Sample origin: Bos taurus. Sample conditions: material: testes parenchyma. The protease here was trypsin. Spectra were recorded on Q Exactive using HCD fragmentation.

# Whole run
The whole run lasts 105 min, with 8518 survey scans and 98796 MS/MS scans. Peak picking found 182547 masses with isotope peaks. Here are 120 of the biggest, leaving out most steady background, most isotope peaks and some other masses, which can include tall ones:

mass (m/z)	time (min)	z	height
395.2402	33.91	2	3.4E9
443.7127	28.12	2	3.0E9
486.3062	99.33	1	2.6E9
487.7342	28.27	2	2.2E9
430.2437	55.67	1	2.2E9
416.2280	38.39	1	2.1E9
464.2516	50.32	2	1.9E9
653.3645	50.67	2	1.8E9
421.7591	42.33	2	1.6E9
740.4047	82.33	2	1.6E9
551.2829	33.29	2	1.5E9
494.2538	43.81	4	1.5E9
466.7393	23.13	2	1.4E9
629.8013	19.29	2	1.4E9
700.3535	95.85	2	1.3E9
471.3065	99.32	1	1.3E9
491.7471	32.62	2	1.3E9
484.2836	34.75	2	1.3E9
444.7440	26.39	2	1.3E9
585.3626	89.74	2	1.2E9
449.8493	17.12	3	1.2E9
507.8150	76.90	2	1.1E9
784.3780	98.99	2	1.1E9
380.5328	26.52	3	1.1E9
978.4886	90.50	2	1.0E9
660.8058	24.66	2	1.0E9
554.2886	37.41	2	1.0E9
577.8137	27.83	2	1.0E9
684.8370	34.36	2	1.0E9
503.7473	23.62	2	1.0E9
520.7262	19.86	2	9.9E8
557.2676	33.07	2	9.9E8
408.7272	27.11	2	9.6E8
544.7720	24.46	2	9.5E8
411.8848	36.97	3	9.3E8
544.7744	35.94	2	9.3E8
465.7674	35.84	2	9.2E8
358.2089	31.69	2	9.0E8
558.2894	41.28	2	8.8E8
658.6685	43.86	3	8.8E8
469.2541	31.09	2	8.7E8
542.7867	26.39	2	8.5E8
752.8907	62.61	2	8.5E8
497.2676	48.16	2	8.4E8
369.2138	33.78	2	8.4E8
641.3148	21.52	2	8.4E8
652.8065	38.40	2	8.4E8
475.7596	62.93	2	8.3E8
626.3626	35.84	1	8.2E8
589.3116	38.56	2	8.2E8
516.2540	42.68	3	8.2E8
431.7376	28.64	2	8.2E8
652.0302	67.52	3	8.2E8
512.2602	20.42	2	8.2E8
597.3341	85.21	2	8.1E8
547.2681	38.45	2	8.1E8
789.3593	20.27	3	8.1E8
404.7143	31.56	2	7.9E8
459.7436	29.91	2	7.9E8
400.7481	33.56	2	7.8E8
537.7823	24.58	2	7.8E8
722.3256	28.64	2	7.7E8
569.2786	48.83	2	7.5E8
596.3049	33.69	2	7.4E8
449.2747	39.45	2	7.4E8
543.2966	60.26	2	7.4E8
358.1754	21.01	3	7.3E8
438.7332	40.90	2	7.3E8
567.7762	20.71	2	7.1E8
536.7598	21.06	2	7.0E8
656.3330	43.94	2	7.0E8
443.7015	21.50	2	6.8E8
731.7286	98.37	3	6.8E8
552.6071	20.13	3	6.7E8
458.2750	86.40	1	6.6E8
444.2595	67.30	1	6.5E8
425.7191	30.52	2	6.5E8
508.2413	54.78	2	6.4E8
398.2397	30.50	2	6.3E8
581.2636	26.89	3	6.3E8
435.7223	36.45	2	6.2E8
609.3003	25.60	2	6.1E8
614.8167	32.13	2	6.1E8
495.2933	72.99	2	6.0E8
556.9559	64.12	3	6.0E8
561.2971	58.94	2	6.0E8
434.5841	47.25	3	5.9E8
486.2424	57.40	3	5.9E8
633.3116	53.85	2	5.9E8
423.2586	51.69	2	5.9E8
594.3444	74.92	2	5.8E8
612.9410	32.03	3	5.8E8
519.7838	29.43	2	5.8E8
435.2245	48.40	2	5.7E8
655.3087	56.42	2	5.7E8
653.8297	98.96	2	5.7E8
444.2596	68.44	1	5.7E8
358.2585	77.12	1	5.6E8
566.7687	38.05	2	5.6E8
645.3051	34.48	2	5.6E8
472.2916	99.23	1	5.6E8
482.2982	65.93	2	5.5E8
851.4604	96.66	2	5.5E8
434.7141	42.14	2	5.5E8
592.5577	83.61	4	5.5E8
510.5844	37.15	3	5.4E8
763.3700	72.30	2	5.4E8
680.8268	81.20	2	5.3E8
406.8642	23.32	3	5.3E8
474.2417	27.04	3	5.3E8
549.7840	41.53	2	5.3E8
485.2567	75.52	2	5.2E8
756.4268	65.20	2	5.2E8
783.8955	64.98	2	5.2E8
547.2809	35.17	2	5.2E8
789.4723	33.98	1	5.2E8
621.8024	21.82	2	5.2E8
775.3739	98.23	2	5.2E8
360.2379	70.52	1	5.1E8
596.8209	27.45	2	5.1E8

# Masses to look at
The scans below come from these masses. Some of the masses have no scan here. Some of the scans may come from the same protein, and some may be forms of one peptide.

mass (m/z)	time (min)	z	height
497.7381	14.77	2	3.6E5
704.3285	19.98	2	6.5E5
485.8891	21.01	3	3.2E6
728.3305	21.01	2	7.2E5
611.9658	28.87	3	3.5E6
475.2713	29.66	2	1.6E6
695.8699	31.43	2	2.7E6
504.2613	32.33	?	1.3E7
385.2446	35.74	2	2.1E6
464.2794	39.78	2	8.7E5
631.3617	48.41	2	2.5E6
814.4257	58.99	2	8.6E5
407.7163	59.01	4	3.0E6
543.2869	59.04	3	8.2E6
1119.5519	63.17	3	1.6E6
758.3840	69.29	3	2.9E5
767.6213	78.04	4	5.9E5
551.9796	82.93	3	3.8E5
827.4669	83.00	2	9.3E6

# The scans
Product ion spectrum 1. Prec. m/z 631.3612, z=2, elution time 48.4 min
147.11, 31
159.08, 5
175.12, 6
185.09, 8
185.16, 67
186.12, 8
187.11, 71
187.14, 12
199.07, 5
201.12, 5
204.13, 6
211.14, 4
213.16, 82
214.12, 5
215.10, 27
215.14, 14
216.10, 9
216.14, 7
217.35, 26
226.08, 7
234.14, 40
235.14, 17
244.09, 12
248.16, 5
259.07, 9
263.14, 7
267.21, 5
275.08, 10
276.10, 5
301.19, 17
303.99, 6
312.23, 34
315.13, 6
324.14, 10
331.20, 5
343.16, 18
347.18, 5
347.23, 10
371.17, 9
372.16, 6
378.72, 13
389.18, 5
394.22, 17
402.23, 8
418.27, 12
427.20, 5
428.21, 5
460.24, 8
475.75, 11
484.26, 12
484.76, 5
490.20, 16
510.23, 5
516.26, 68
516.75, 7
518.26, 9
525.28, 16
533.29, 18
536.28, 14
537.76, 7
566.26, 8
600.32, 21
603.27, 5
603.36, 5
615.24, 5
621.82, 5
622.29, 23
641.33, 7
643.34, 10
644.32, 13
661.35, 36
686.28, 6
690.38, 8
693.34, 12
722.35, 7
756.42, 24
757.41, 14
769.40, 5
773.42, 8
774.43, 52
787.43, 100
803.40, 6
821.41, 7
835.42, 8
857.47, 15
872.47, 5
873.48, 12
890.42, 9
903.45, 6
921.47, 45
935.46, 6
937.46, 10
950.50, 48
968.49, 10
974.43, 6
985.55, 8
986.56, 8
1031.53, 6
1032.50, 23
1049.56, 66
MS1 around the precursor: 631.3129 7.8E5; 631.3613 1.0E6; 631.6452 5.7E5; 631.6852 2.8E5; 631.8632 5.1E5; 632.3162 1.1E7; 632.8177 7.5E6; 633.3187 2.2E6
Proposed sequence: VIVYPSNQTLK [secure]
From: Probable tRNA(His) guanylyltransferase (THG1L, Q05B50)
Peak annotations: y_1 (147.11); a_2 (185.16); b_2 (213.16); b_3 (312.23); y_7^2 (394.22); internal PSNQ (427.20); y_8^2 (475.75); y_9^2 (525.28); internal PSNQTL (641.33); y_6 (690.38); b_7 (773.42); y_7 (787.43); y_8 (950.50); y_9 (1049.56)
Likely also present: DVQM[Oxidation]LQDAISK, charge 2, m/z 632.32; its peaks: b_2 (215.10); y_2 (234.14); b_3 (343.16); y_3 (347.23); y_4 (418.27); b_4 (490.20); y_5 (533.29); y_6 (661.35); y_7 (774.43); y_8 (921.47)

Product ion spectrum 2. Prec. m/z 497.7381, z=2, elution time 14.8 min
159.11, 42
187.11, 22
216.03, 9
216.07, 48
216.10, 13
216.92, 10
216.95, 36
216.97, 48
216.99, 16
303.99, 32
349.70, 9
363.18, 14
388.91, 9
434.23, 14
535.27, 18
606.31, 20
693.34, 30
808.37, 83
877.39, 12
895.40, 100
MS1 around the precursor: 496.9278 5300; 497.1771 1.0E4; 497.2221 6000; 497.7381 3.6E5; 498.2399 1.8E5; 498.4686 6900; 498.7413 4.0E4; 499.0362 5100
Proposed sequence: VSDSATASEK [secure]
From: Golgi reassembly stacking protein 2 (GORASP2, A0A3Q1MS08)
Peak annotations: a_2 (159.11); b_2 (187.11); y_3 (363.18); y_4 (434.23); y_5 (535.27); y_6 (606.31); y_7 (693.34); y_8 (808.37); y_9-18 (877.39); y_9 (895.40)

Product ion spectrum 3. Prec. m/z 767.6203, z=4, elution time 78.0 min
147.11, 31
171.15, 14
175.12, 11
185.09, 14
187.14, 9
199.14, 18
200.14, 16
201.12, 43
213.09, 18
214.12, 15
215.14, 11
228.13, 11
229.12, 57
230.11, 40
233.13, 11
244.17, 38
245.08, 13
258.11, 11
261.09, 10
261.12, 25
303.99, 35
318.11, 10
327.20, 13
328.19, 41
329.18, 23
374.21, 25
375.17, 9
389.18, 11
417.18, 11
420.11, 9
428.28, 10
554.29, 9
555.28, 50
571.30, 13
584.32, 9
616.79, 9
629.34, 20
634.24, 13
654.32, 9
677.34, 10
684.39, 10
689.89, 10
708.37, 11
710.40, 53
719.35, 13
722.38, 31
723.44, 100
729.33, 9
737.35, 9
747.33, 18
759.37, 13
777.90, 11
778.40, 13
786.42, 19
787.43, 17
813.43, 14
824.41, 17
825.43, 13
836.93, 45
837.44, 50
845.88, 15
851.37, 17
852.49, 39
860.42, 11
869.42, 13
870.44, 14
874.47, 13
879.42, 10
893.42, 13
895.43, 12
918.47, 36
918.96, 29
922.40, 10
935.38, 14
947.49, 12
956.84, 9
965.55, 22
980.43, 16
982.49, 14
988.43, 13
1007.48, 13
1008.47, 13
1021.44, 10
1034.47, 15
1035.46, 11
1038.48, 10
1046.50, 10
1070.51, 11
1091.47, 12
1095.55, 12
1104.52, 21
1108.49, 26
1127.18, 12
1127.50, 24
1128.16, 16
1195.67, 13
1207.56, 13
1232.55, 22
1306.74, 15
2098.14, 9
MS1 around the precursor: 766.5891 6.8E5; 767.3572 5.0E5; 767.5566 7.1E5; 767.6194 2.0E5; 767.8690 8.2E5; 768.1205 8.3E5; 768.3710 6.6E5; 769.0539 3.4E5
Proposed sequence: ITC[Carbamidomethyl]SGDLLDEQYTQWYQQKPGQGPVR [secure]
From: Ig-like domain-containing protein (A0AAA9SGJ8)
Peak annotations: y_1 (175.12); a_2 (187.14); b_2 (215.14); b_3 (375.17); internal C[Carbamidomethyl]SGD (420.11); y_11^2 (629.34); b_6 (634.24); y_7 (710.40); y_12^2 (722.38); b_7-18 (729.33); b_7 (747.33); y_13-17^2 (777.90); y_13-17^2 13C (778.40); y_13^2 (786.42); y_14^2 (836.93); y_14^2 13C (837.44); b_8 (860.42); y_22^3 (869.42); y_15^2 (918.47); y_16^2 (982.49); y_17-17^2 (1038.48); y_18^2 (1104.52); b_11 (1232.55)

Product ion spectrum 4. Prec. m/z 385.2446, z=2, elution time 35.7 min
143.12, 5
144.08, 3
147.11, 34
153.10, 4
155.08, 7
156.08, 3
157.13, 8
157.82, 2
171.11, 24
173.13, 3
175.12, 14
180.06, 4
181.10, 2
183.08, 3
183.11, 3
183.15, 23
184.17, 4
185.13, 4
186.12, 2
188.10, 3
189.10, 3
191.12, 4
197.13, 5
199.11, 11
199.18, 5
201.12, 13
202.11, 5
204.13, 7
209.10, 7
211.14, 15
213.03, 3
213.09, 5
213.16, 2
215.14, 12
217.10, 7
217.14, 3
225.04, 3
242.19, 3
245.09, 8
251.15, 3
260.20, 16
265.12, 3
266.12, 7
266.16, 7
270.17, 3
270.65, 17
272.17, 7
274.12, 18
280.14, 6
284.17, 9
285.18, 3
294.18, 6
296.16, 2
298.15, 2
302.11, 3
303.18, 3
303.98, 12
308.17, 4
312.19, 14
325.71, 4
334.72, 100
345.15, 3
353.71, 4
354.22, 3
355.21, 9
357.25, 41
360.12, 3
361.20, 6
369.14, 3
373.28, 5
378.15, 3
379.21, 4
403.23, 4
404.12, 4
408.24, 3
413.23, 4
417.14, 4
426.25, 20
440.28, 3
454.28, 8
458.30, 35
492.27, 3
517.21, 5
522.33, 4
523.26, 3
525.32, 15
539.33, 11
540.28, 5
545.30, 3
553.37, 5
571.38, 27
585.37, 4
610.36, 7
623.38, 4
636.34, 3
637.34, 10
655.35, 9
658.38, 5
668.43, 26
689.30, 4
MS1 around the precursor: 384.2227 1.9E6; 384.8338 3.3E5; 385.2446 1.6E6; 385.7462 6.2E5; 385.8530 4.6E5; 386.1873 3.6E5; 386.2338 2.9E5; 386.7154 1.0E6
Proposed sequence: TPITPLK [secure]
From: Golgi reassembly stacking protein 2 (GORASP2, A0A3Q1MS08)
Peak annotations: y_1 (147.11); a_2 (171.11); b_2-18 (181.10); internal PI-28 (183.15); internal IT-18 (197.13); b_2 (199.11); internal PI (211.14); internal IT (215.14); y_2-18 (242.19); y_2 (260.20); b_3-18 (294.18); b_3 (312.19); y_6-18^2 (325.71); y_6^2 (334.72); y_3 (357.25); b_4 (413.23); y_4-18 (440.28); y_4 (458.30); internal PITPL (522.33); y_5-18 (553.37); y_5 (571.38); b_6 (623.38); y_6 (668.43)

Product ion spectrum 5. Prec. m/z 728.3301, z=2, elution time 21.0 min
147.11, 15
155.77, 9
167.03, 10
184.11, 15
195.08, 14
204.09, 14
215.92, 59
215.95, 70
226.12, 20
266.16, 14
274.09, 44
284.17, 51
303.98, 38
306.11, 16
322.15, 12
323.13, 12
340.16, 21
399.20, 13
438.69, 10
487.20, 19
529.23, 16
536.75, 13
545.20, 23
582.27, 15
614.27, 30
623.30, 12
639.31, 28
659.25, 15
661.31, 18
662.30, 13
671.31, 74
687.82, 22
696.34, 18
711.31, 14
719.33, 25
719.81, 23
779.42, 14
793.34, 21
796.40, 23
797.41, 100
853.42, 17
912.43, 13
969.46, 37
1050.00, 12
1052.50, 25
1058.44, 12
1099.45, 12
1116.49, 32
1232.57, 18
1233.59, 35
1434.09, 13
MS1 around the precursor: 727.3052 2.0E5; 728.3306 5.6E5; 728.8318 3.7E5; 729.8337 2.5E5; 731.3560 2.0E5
Proposed sequence: NPQM[Oxidation]GDPTSLDHK [secure]
From: Formin binding protein 1 (FNBP1, G5E6K6)
Peak annotations: y_1 (147.11); a_2 (184.11); b_2-17 (195.08); internal PQ (226.12); y_2-18 (266.16); y_2 (284.17); b_3-18 (322.15); b_3-17 (323.13); b_3 (340.16); y_3 (399.20); b_4 (487.20); internal PQM[Oxidation]GD (545.20); y_11-17^2 (614.27); y_12-64^2 (639.31); b_6 (659.25); y_12-18^2 (662.30); y_12^2 (671.31); precursor-18^2 (719.33); precursor-17^2 (719.81); y_7-18 (779.42); y_7 (797.41); y_8 (912.43); y_9 (969.46); y_10-64 (1052.50); y_10-17 (1099.45); y_10 (1116.49)

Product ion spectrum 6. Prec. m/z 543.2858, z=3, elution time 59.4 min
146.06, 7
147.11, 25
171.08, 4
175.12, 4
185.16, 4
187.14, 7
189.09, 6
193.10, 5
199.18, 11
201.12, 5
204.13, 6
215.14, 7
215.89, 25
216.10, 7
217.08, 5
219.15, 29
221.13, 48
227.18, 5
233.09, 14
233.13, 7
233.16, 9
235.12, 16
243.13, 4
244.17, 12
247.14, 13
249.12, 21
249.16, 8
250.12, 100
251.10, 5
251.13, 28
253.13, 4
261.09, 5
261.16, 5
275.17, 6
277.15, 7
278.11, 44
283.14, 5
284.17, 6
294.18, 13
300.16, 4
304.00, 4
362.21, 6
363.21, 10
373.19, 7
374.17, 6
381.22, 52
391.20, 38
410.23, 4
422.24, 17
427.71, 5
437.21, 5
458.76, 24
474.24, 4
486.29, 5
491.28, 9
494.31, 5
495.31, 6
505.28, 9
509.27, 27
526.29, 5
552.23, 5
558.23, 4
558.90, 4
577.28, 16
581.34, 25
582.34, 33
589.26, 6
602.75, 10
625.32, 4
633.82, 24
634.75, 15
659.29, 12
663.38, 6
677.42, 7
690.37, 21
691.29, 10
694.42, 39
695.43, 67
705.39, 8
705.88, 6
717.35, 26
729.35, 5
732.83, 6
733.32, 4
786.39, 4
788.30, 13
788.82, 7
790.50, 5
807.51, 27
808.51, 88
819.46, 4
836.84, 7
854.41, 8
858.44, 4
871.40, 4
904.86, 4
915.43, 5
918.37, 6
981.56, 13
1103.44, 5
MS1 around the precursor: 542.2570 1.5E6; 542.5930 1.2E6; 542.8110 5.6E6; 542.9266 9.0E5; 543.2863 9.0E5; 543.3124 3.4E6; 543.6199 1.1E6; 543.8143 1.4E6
Proposed sequence: TFIIGELHPDDRSK [secure]
From: Cytochrome b5 (CYB5A, P00171)
Peak annotations: y_1 (147.11); a_2 (221.13); b_2 (249.12); b_3 (362.21); y_7^2 (427.71); y_4 (505.28); y_10^2 (577.28); y_11-17^2 (625.32); y_11^2 (633.82); y_12^2 (690.37); y_6 (717.35); y_7 (854.41)

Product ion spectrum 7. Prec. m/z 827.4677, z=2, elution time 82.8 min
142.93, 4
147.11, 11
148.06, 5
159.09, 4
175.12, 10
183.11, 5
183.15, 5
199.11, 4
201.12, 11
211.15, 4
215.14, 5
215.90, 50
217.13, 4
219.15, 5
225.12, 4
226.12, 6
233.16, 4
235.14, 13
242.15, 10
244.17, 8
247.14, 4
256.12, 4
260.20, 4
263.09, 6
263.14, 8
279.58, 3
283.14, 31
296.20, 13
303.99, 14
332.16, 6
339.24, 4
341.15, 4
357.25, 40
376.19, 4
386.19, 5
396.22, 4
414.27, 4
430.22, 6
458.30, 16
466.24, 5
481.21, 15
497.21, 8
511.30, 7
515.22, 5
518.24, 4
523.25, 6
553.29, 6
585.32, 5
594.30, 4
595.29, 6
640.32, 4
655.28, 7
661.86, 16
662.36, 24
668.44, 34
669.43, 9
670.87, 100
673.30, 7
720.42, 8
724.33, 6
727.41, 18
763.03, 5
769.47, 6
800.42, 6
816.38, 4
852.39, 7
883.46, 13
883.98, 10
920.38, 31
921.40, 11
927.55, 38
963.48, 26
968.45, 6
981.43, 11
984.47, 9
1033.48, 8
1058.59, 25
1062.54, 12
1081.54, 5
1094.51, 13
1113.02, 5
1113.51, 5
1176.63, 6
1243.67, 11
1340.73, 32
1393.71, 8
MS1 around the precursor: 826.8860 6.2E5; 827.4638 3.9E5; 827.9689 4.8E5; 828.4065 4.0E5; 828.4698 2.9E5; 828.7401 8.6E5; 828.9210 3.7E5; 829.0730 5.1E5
Relative to scan 4, this peptide measures about 884.45 Da heavier. The peaks in common include that scan's y_1, y_2, y_3, y_4 and y_6.
Proposed sequence: ISLPGQMTGTPITPLK [secure]
From: Golgi reassembly stacking protein 2 (GORASP2, A0A3Q1MS08)
Peak annotations: y_1 (147.11); b_2-18 (183.11); internal TP (199.11); b_2 (201.12); internal IT (215.14); y_2 (260.20); internal PGQ (283.14); b_3-18 (296.20); y_3-18 (339.24); y_3 (357.25); internal LPGQ (396.22); y_4 (458.30); y_11-17^2 (585.32); y_13-18^2 (661.86); y_13-17^2 (662.36); y_6 (668.44); y_13^2 (670.87); y_14^2 (727.41); y_7 (769.47); y_9 (927.55); y_10 (1058.59); y_12 (1243.67); y_13 (1340.73)

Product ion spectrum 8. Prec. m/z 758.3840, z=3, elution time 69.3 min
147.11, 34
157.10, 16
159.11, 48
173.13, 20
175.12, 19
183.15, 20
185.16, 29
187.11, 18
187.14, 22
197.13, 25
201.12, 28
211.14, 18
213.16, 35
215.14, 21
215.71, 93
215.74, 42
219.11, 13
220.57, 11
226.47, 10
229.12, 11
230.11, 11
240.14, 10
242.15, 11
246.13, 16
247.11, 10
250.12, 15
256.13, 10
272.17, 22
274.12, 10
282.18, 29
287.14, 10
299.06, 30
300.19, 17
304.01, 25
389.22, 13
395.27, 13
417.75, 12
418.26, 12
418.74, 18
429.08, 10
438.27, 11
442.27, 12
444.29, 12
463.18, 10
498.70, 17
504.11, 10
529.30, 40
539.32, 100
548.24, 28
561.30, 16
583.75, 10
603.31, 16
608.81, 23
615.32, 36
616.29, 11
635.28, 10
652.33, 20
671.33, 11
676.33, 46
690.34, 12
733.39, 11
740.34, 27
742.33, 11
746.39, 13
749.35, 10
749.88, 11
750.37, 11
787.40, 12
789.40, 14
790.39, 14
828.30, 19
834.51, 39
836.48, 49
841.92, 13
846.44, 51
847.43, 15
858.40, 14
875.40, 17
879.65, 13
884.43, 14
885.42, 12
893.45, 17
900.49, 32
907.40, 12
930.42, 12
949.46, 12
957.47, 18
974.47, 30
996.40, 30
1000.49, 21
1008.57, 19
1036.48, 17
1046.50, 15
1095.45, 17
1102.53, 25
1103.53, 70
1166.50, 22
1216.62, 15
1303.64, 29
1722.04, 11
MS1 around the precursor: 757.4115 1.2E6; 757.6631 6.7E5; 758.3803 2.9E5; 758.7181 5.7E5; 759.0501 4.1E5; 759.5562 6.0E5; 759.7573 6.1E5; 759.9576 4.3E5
Proposed sequence: MPDEPEEPAVAVSSPVVPPPTK [probable]
From: Bromodomain-containing protein 2 (BRD4, E1BNS3)
Peak annotations: y_1 (147.11); y_8^2 (417.75); y_8^2 13C (418.26); y_4 (442.27); y_5 (539.32); b_7 (828.30); y_8 (834.51); b_9 (996.40); y_10 (1008.57); b_10 (1095.45); b_11 (1166.50)

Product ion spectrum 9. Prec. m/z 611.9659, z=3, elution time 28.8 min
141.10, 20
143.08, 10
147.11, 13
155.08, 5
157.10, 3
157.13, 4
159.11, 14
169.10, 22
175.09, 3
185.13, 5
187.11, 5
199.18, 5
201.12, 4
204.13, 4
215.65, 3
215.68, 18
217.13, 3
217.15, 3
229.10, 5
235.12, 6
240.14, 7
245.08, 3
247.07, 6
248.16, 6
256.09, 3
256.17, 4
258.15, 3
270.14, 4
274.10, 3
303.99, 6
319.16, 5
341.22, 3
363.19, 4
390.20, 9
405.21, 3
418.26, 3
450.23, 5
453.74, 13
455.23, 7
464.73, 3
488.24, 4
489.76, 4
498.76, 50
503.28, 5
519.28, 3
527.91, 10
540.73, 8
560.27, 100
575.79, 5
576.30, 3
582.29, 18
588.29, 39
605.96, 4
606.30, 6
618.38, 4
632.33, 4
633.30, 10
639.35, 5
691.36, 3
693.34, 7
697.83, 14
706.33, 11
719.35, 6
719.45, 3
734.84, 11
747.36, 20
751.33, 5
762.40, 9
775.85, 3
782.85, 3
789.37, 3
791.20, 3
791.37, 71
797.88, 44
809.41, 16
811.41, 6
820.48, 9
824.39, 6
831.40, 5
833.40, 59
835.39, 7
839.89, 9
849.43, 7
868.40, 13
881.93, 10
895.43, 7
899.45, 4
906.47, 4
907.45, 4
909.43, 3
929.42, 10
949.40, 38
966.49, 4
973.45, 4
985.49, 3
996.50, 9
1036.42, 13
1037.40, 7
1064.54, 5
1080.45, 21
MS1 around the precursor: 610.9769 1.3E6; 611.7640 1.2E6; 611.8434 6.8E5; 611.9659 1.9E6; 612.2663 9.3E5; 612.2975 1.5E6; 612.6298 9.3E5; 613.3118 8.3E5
Proposed sequence: APATVEDRVSDSATASEK [secure]
From: Golgi reassembly stacking protein 2 (GORASP2, A0A3Q1MS08)
Peak annotations: a_2 (141.10); y_1 (147.11); b_2 (169.10); b_3 (240.14); internal DSA-18 (256.09); y_2-18 (258.15); internal PAT (270.14); internal DSA (274.10); y_3 (363.19); y_11^2 (575.79); y_17^3 (588.29); precursor-18^3 (605.96); y_12^2 (633.30); y_7 (693.34); y_13^2 (697.83); y_14^2 (747.36); y_15-17^2 (789.37); y_15^2 (797.88); y_16-18^2 (824.39); y_16^2 (833.40); b_17-18^2 (835.39); y_17^2 (881.93)

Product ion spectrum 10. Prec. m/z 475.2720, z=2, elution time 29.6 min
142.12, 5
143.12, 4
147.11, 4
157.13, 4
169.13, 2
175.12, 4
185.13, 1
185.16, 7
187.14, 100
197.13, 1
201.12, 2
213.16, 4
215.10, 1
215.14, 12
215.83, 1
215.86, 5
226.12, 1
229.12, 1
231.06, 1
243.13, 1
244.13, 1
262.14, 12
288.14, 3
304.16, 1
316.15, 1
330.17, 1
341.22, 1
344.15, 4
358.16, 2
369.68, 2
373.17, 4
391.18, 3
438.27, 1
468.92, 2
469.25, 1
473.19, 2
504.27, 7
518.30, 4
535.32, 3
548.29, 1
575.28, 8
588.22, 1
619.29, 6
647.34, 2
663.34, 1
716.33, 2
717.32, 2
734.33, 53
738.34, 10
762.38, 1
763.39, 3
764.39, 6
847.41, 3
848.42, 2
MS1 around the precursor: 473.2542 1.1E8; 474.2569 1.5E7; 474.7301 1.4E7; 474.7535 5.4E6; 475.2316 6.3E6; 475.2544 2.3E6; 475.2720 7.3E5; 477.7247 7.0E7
Proposed sequence: VDVTPPPPK [favoured]
From: Golgi reassembly stacking protein 2 (GORASP2, A0A3Q1MS08), if the peptide is right
Peak annotations: y_1 (147.11); b_2 (215.10); y_3 (341.22); y_4 (438.27); y_5-17 (518.30); y_5 (535.32)

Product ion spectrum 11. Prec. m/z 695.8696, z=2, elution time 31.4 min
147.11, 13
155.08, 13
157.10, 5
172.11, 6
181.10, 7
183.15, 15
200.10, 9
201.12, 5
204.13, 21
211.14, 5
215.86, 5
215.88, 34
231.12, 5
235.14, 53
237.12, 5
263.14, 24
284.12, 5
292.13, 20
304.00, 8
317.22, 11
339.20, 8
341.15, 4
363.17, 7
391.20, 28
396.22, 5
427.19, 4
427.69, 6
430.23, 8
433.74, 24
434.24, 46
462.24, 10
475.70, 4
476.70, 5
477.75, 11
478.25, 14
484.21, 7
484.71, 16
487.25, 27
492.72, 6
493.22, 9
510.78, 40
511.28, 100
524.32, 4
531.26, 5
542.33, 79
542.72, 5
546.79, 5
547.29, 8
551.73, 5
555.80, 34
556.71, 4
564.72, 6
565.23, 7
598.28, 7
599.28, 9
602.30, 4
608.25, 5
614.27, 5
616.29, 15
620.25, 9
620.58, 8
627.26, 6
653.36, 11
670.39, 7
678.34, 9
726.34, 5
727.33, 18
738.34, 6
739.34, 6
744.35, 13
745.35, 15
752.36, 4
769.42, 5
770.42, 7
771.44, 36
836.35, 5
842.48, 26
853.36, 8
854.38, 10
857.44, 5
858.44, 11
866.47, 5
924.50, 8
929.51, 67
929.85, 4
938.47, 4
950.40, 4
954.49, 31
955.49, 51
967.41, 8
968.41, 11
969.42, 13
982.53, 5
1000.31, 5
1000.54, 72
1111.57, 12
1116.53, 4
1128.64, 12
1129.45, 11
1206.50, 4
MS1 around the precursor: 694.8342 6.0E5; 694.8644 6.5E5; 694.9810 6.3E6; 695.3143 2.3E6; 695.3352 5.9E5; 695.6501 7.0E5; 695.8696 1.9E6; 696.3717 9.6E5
Proposed sequence: VYQASATQPQGLK [secure]
From: A-kinase anchoring protein 1 (AKAP1, E1BMU6)
Peak annotations: y_1 (147.11); a_2 (235.14); b_2 (263.14); y_3 (317.22); internal YQA (363.17); b_3 (391.20); internal PQGL (396.22); a_4 (434.24); b_4 (462.24); b_5-18 (531.26); y_5 (542.33); y_11-18^2 (555.80); b_6-18 (602.30); y_6-17 (653.36); y_6 (670.39); y_7 (771.44); y_8 (842.48); y_9 (929.51); y_10-18 (982.53); y_10 (1000.54); y_11-17 (1111.57)
Likely also present: KHDEDIDNC[Carbamidomethyl]PLQEGPEGK, charge 3, m/z 694.31; its peaks: y_2 (204.13); y_4 (430.23); y_5 (487.25); y_6 (616.29); b_6 (738.34); y_7 (744.35); y_8 (857.44); y_9 (954.49); b_8 (967.41)

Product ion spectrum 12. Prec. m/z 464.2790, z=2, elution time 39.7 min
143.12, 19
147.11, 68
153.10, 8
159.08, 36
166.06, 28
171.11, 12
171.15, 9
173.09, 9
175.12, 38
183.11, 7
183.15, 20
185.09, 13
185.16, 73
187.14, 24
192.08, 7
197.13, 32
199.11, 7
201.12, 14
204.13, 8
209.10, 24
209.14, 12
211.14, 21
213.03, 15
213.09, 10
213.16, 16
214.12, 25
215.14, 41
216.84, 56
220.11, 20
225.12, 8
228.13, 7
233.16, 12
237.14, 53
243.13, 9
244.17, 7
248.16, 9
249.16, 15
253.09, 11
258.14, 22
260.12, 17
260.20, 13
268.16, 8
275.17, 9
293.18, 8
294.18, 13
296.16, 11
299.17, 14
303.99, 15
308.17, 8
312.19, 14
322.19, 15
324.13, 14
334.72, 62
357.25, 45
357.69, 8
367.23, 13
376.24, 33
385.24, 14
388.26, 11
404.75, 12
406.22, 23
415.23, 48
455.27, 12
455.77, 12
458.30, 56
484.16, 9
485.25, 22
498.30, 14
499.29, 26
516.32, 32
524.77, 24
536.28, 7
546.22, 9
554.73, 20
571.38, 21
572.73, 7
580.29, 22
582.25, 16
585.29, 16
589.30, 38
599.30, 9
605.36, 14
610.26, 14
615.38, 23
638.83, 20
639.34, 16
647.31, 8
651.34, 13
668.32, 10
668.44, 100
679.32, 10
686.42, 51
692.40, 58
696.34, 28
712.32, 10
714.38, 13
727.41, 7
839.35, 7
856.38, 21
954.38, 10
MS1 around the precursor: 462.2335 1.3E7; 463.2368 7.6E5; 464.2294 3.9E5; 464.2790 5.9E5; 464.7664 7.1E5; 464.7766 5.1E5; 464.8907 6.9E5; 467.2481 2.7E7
Relative to scan 4, this peptide measures about 158.07 Da heavier. The peaks in common include that scan's y_1, y_2, y_3, y_4, y_5, y_6 and y_6^2.
Proposed sequence: TGTPITPLK [secure]
From: Golgi reassembly stacking protein 2 (GORASP2, A0A3Q1MS08)
Peak annotations: y_1 (147.11); b_2 (159.08); b_3 (260.12); y_2 (260.20); internal TPI-18 (294.18); internal TPI (312.19); y_6^2 (334.72); y_3 (357.25); y_7-18^2 (376.24); y_7^2 (385.24); y_8-18^2 (404.75); precursor-18^2 (455.27); precursor-17^2 (455.77); y_4 (458.30); y_5 (571.38); y_6 (668.44)

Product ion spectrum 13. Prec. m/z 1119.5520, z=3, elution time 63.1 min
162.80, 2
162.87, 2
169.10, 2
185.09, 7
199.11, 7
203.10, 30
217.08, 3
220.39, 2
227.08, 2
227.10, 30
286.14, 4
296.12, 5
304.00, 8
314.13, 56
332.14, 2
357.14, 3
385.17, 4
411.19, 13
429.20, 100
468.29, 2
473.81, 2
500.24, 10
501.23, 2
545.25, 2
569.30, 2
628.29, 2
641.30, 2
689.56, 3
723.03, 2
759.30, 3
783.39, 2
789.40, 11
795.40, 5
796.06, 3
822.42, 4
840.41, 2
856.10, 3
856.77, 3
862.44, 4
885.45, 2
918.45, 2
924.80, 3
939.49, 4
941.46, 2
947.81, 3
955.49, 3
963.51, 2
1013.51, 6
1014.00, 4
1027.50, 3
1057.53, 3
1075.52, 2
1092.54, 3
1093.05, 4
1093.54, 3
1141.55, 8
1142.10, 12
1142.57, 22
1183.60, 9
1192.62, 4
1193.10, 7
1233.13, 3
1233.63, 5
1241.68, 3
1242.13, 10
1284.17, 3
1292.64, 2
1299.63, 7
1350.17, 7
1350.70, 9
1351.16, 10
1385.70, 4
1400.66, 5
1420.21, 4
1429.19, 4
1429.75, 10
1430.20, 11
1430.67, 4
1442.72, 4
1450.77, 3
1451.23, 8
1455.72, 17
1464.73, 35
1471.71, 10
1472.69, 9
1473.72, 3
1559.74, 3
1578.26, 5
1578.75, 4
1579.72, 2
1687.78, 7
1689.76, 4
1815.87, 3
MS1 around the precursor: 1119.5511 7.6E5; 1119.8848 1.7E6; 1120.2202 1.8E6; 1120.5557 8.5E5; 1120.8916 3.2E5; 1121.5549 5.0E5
Proposed sequence: APATVEDRVSDSATASEKPISAVTVTDASAPESP [secure]
From: Golgi reassembly stacking protein 2 (GORASP2, A0A3Q1MS08)
Peak annotations: b_2 (169.10); y_2-18 (185.09); internal PE-28 (199.11); y_2 (203.10); internal SE (217.08); internal PE (227.10); y_3-18 (314.13); y_3 (332.14); internal SAPE (385.17); y_4-18 (411.19); y_4 (429.20); internal EKPI (468.29); y_5 (500.24); b_6 (569.30); b_13-18^2 (641.30); b_8-18 (822.42); b_8 (840.41); b_9 (939.49); b_20^2 (1013.51); b_22^2 (1092.54); b_11 (1141.55); b_23^2 (1142.10); b_24-18^2 (1183.60); b_24^2 (1192.62); b_25-18^2 (1233.13); b_25-17^2 (1233.63); b_25^2 (1242.13); b_26^2 (1292.64); b_13 (1299.63); b_27^2 (1350.17); b_28^2 (1385.70); b_14 (1400.66); b_29-18^2 (1420.21); b_29^2 (1429.19); b_30-18^2 (1455.72); b_30^2 (1464.73); b_15 (1471.71); b_17 (1687.78); b_18 (1815.87)

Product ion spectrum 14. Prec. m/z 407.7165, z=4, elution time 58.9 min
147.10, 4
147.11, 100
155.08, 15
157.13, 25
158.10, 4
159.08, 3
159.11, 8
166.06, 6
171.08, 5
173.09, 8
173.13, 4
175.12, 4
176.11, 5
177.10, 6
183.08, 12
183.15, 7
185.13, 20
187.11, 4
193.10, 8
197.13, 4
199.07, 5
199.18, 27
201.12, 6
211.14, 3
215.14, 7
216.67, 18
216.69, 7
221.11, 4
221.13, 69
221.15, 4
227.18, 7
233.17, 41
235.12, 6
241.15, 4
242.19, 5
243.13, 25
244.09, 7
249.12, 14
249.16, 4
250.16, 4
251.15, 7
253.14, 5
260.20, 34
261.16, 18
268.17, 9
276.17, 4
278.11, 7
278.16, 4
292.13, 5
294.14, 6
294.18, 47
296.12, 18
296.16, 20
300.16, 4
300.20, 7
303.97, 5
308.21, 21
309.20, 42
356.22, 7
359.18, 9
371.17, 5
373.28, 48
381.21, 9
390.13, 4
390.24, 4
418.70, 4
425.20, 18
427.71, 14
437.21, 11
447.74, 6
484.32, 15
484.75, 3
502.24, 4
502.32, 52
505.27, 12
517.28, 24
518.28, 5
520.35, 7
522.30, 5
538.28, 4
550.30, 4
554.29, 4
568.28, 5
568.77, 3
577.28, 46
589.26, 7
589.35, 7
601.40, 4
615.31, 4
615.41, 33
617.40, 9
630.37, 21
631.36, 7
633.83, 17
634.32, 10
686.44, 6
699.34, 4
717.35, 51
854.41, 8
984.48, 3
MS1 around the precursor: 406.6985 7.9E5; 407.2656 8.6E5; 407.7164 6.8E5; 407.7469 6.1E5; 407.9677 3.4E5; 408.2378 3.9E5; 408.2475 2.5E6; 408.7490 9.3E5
The same neutral mass as scan 6, in a different charge state. Shared peaks include scan 6's b_2, y_1, y_4, y_6, y_7, y_7^2 and y_10^2.
Proposed sequence: TFIIGELHPDDRSK [secure]
From: Cytochrome b5 (CYB5A, P00171)
Peak annotations: y_1 (147.11); a_2 (221.13); b_2 (249.12); y_4^2 (253.14); y_6^2 (359.18); y_3 (390.24); y_7^2 (427.71); internal GELH (437.21); y_4 (505.27); y_10-18^2 (568.28); y_10-17^2 (568.77); y_10^2 (577.28); y_6 (717.35); y_7 (854.41)

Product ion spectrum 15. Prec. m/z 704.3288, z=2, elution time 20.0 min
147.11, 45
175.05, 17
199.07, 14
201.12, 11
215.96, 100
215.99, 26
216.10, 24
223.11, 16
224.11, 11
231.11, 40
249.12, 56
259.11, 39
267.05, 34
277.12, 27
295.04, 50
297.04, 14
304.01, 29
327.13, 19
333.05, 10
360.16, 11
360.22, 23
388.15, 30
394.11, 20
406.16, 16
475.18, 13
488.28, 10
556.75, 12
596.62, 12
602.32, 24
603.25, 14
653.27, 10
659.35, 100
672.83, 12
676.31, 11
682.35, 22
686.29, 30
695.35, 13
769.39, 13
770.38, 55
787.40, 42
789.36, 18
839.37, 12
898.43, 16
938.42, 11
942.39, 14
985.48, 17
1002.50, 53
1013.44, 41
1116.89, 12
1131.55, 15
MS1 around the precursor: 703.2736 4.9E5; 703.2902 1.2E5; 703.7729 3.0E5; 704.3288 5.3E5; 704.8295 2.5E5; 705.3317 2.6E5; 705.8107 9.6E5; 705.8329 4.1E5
Proposed sequence: EFESQQGGGQNVK [secure]
From: FYVE, RhoGEF and PH domain containing 5 (FGD5, F1MUW3)
Peak annotations: y_1 (147.11); internal SQ (216.10); a_2 (249.12); b_2-18 (259.11); b_2 (277.12); y_3 (360.22); b_3-18 (388.15); b_3 (406.16); b_4-18 (475.18); y_4 (488.28); y_6 (602.32); b_5-18 (603.25); y_7 (659.35); y_8-17 (770.38); y_8 (787.40); y_9-17 (898.43); y_10-17 (985.48); y_10 (1002.50); y_11 (1131.55)

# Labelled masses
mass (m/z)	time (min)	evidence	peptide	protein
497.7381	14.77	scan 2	VSDSATASEK	GORASP2
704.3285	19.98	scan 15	EFESQQGGGQNVK	FGD5
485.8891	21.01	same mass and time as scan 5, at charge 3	NPQM[Oxidation]GDPTSLDHK	FNBP1
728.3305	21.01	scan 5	NPQM[Oxidation]GDPTSLDHK	FNBP1
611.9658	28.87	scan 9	APATVEDRVSDSATASEK	GORASP2
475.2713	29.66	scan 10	VDVTPPPPK (uncertain)	GORASP2, if the peptide is right
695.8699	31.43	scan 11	VYQASATQPQGLK	AKAP1
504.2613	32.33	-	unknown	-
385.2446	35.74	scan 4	TPITPLK	GORASP2
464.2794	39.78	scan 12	TGTPITPLK	GORASP2
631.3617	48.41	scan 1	VIVYPSNQTLK	THG1L
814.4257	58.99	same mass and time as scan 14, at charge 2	TFIIGELHPDDRSK	CYB5A
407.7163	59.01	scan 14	TFIIGELHPDDRSK	CYB5A
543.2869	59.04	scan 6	TFIIGELHPDDRSK	CYB5A
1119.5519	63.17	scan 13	APATVEDRVSDSATASEKPISAVTVTDASAPESP	GORASP2
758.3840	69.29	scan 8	MPDEPEEPAVAVSSPVVPPPTK	BRD4
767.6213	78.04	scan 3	ITC[Carbamidomethyl]SGDLLDEQYTQWYQQKPGQGPVR	Ig-like domain-containing protein (A0AAA9SGJ8)
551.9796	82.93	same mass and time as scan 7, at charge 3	ISLPGQMTGTPITPLK	GORASP2
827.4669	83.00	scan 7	ISLPGQMTGTPITPLK	GORASP2

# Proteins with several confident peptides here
- Scans 2, 4, 7, 9, 12 and 13: 6 peptides of Golgi reassembly stacking protein 2 (GORASP2, A0A3Q1MS08). These scans cover residues 242-257 and 451-484 of its 484 residues. Scan 10 may belong here too.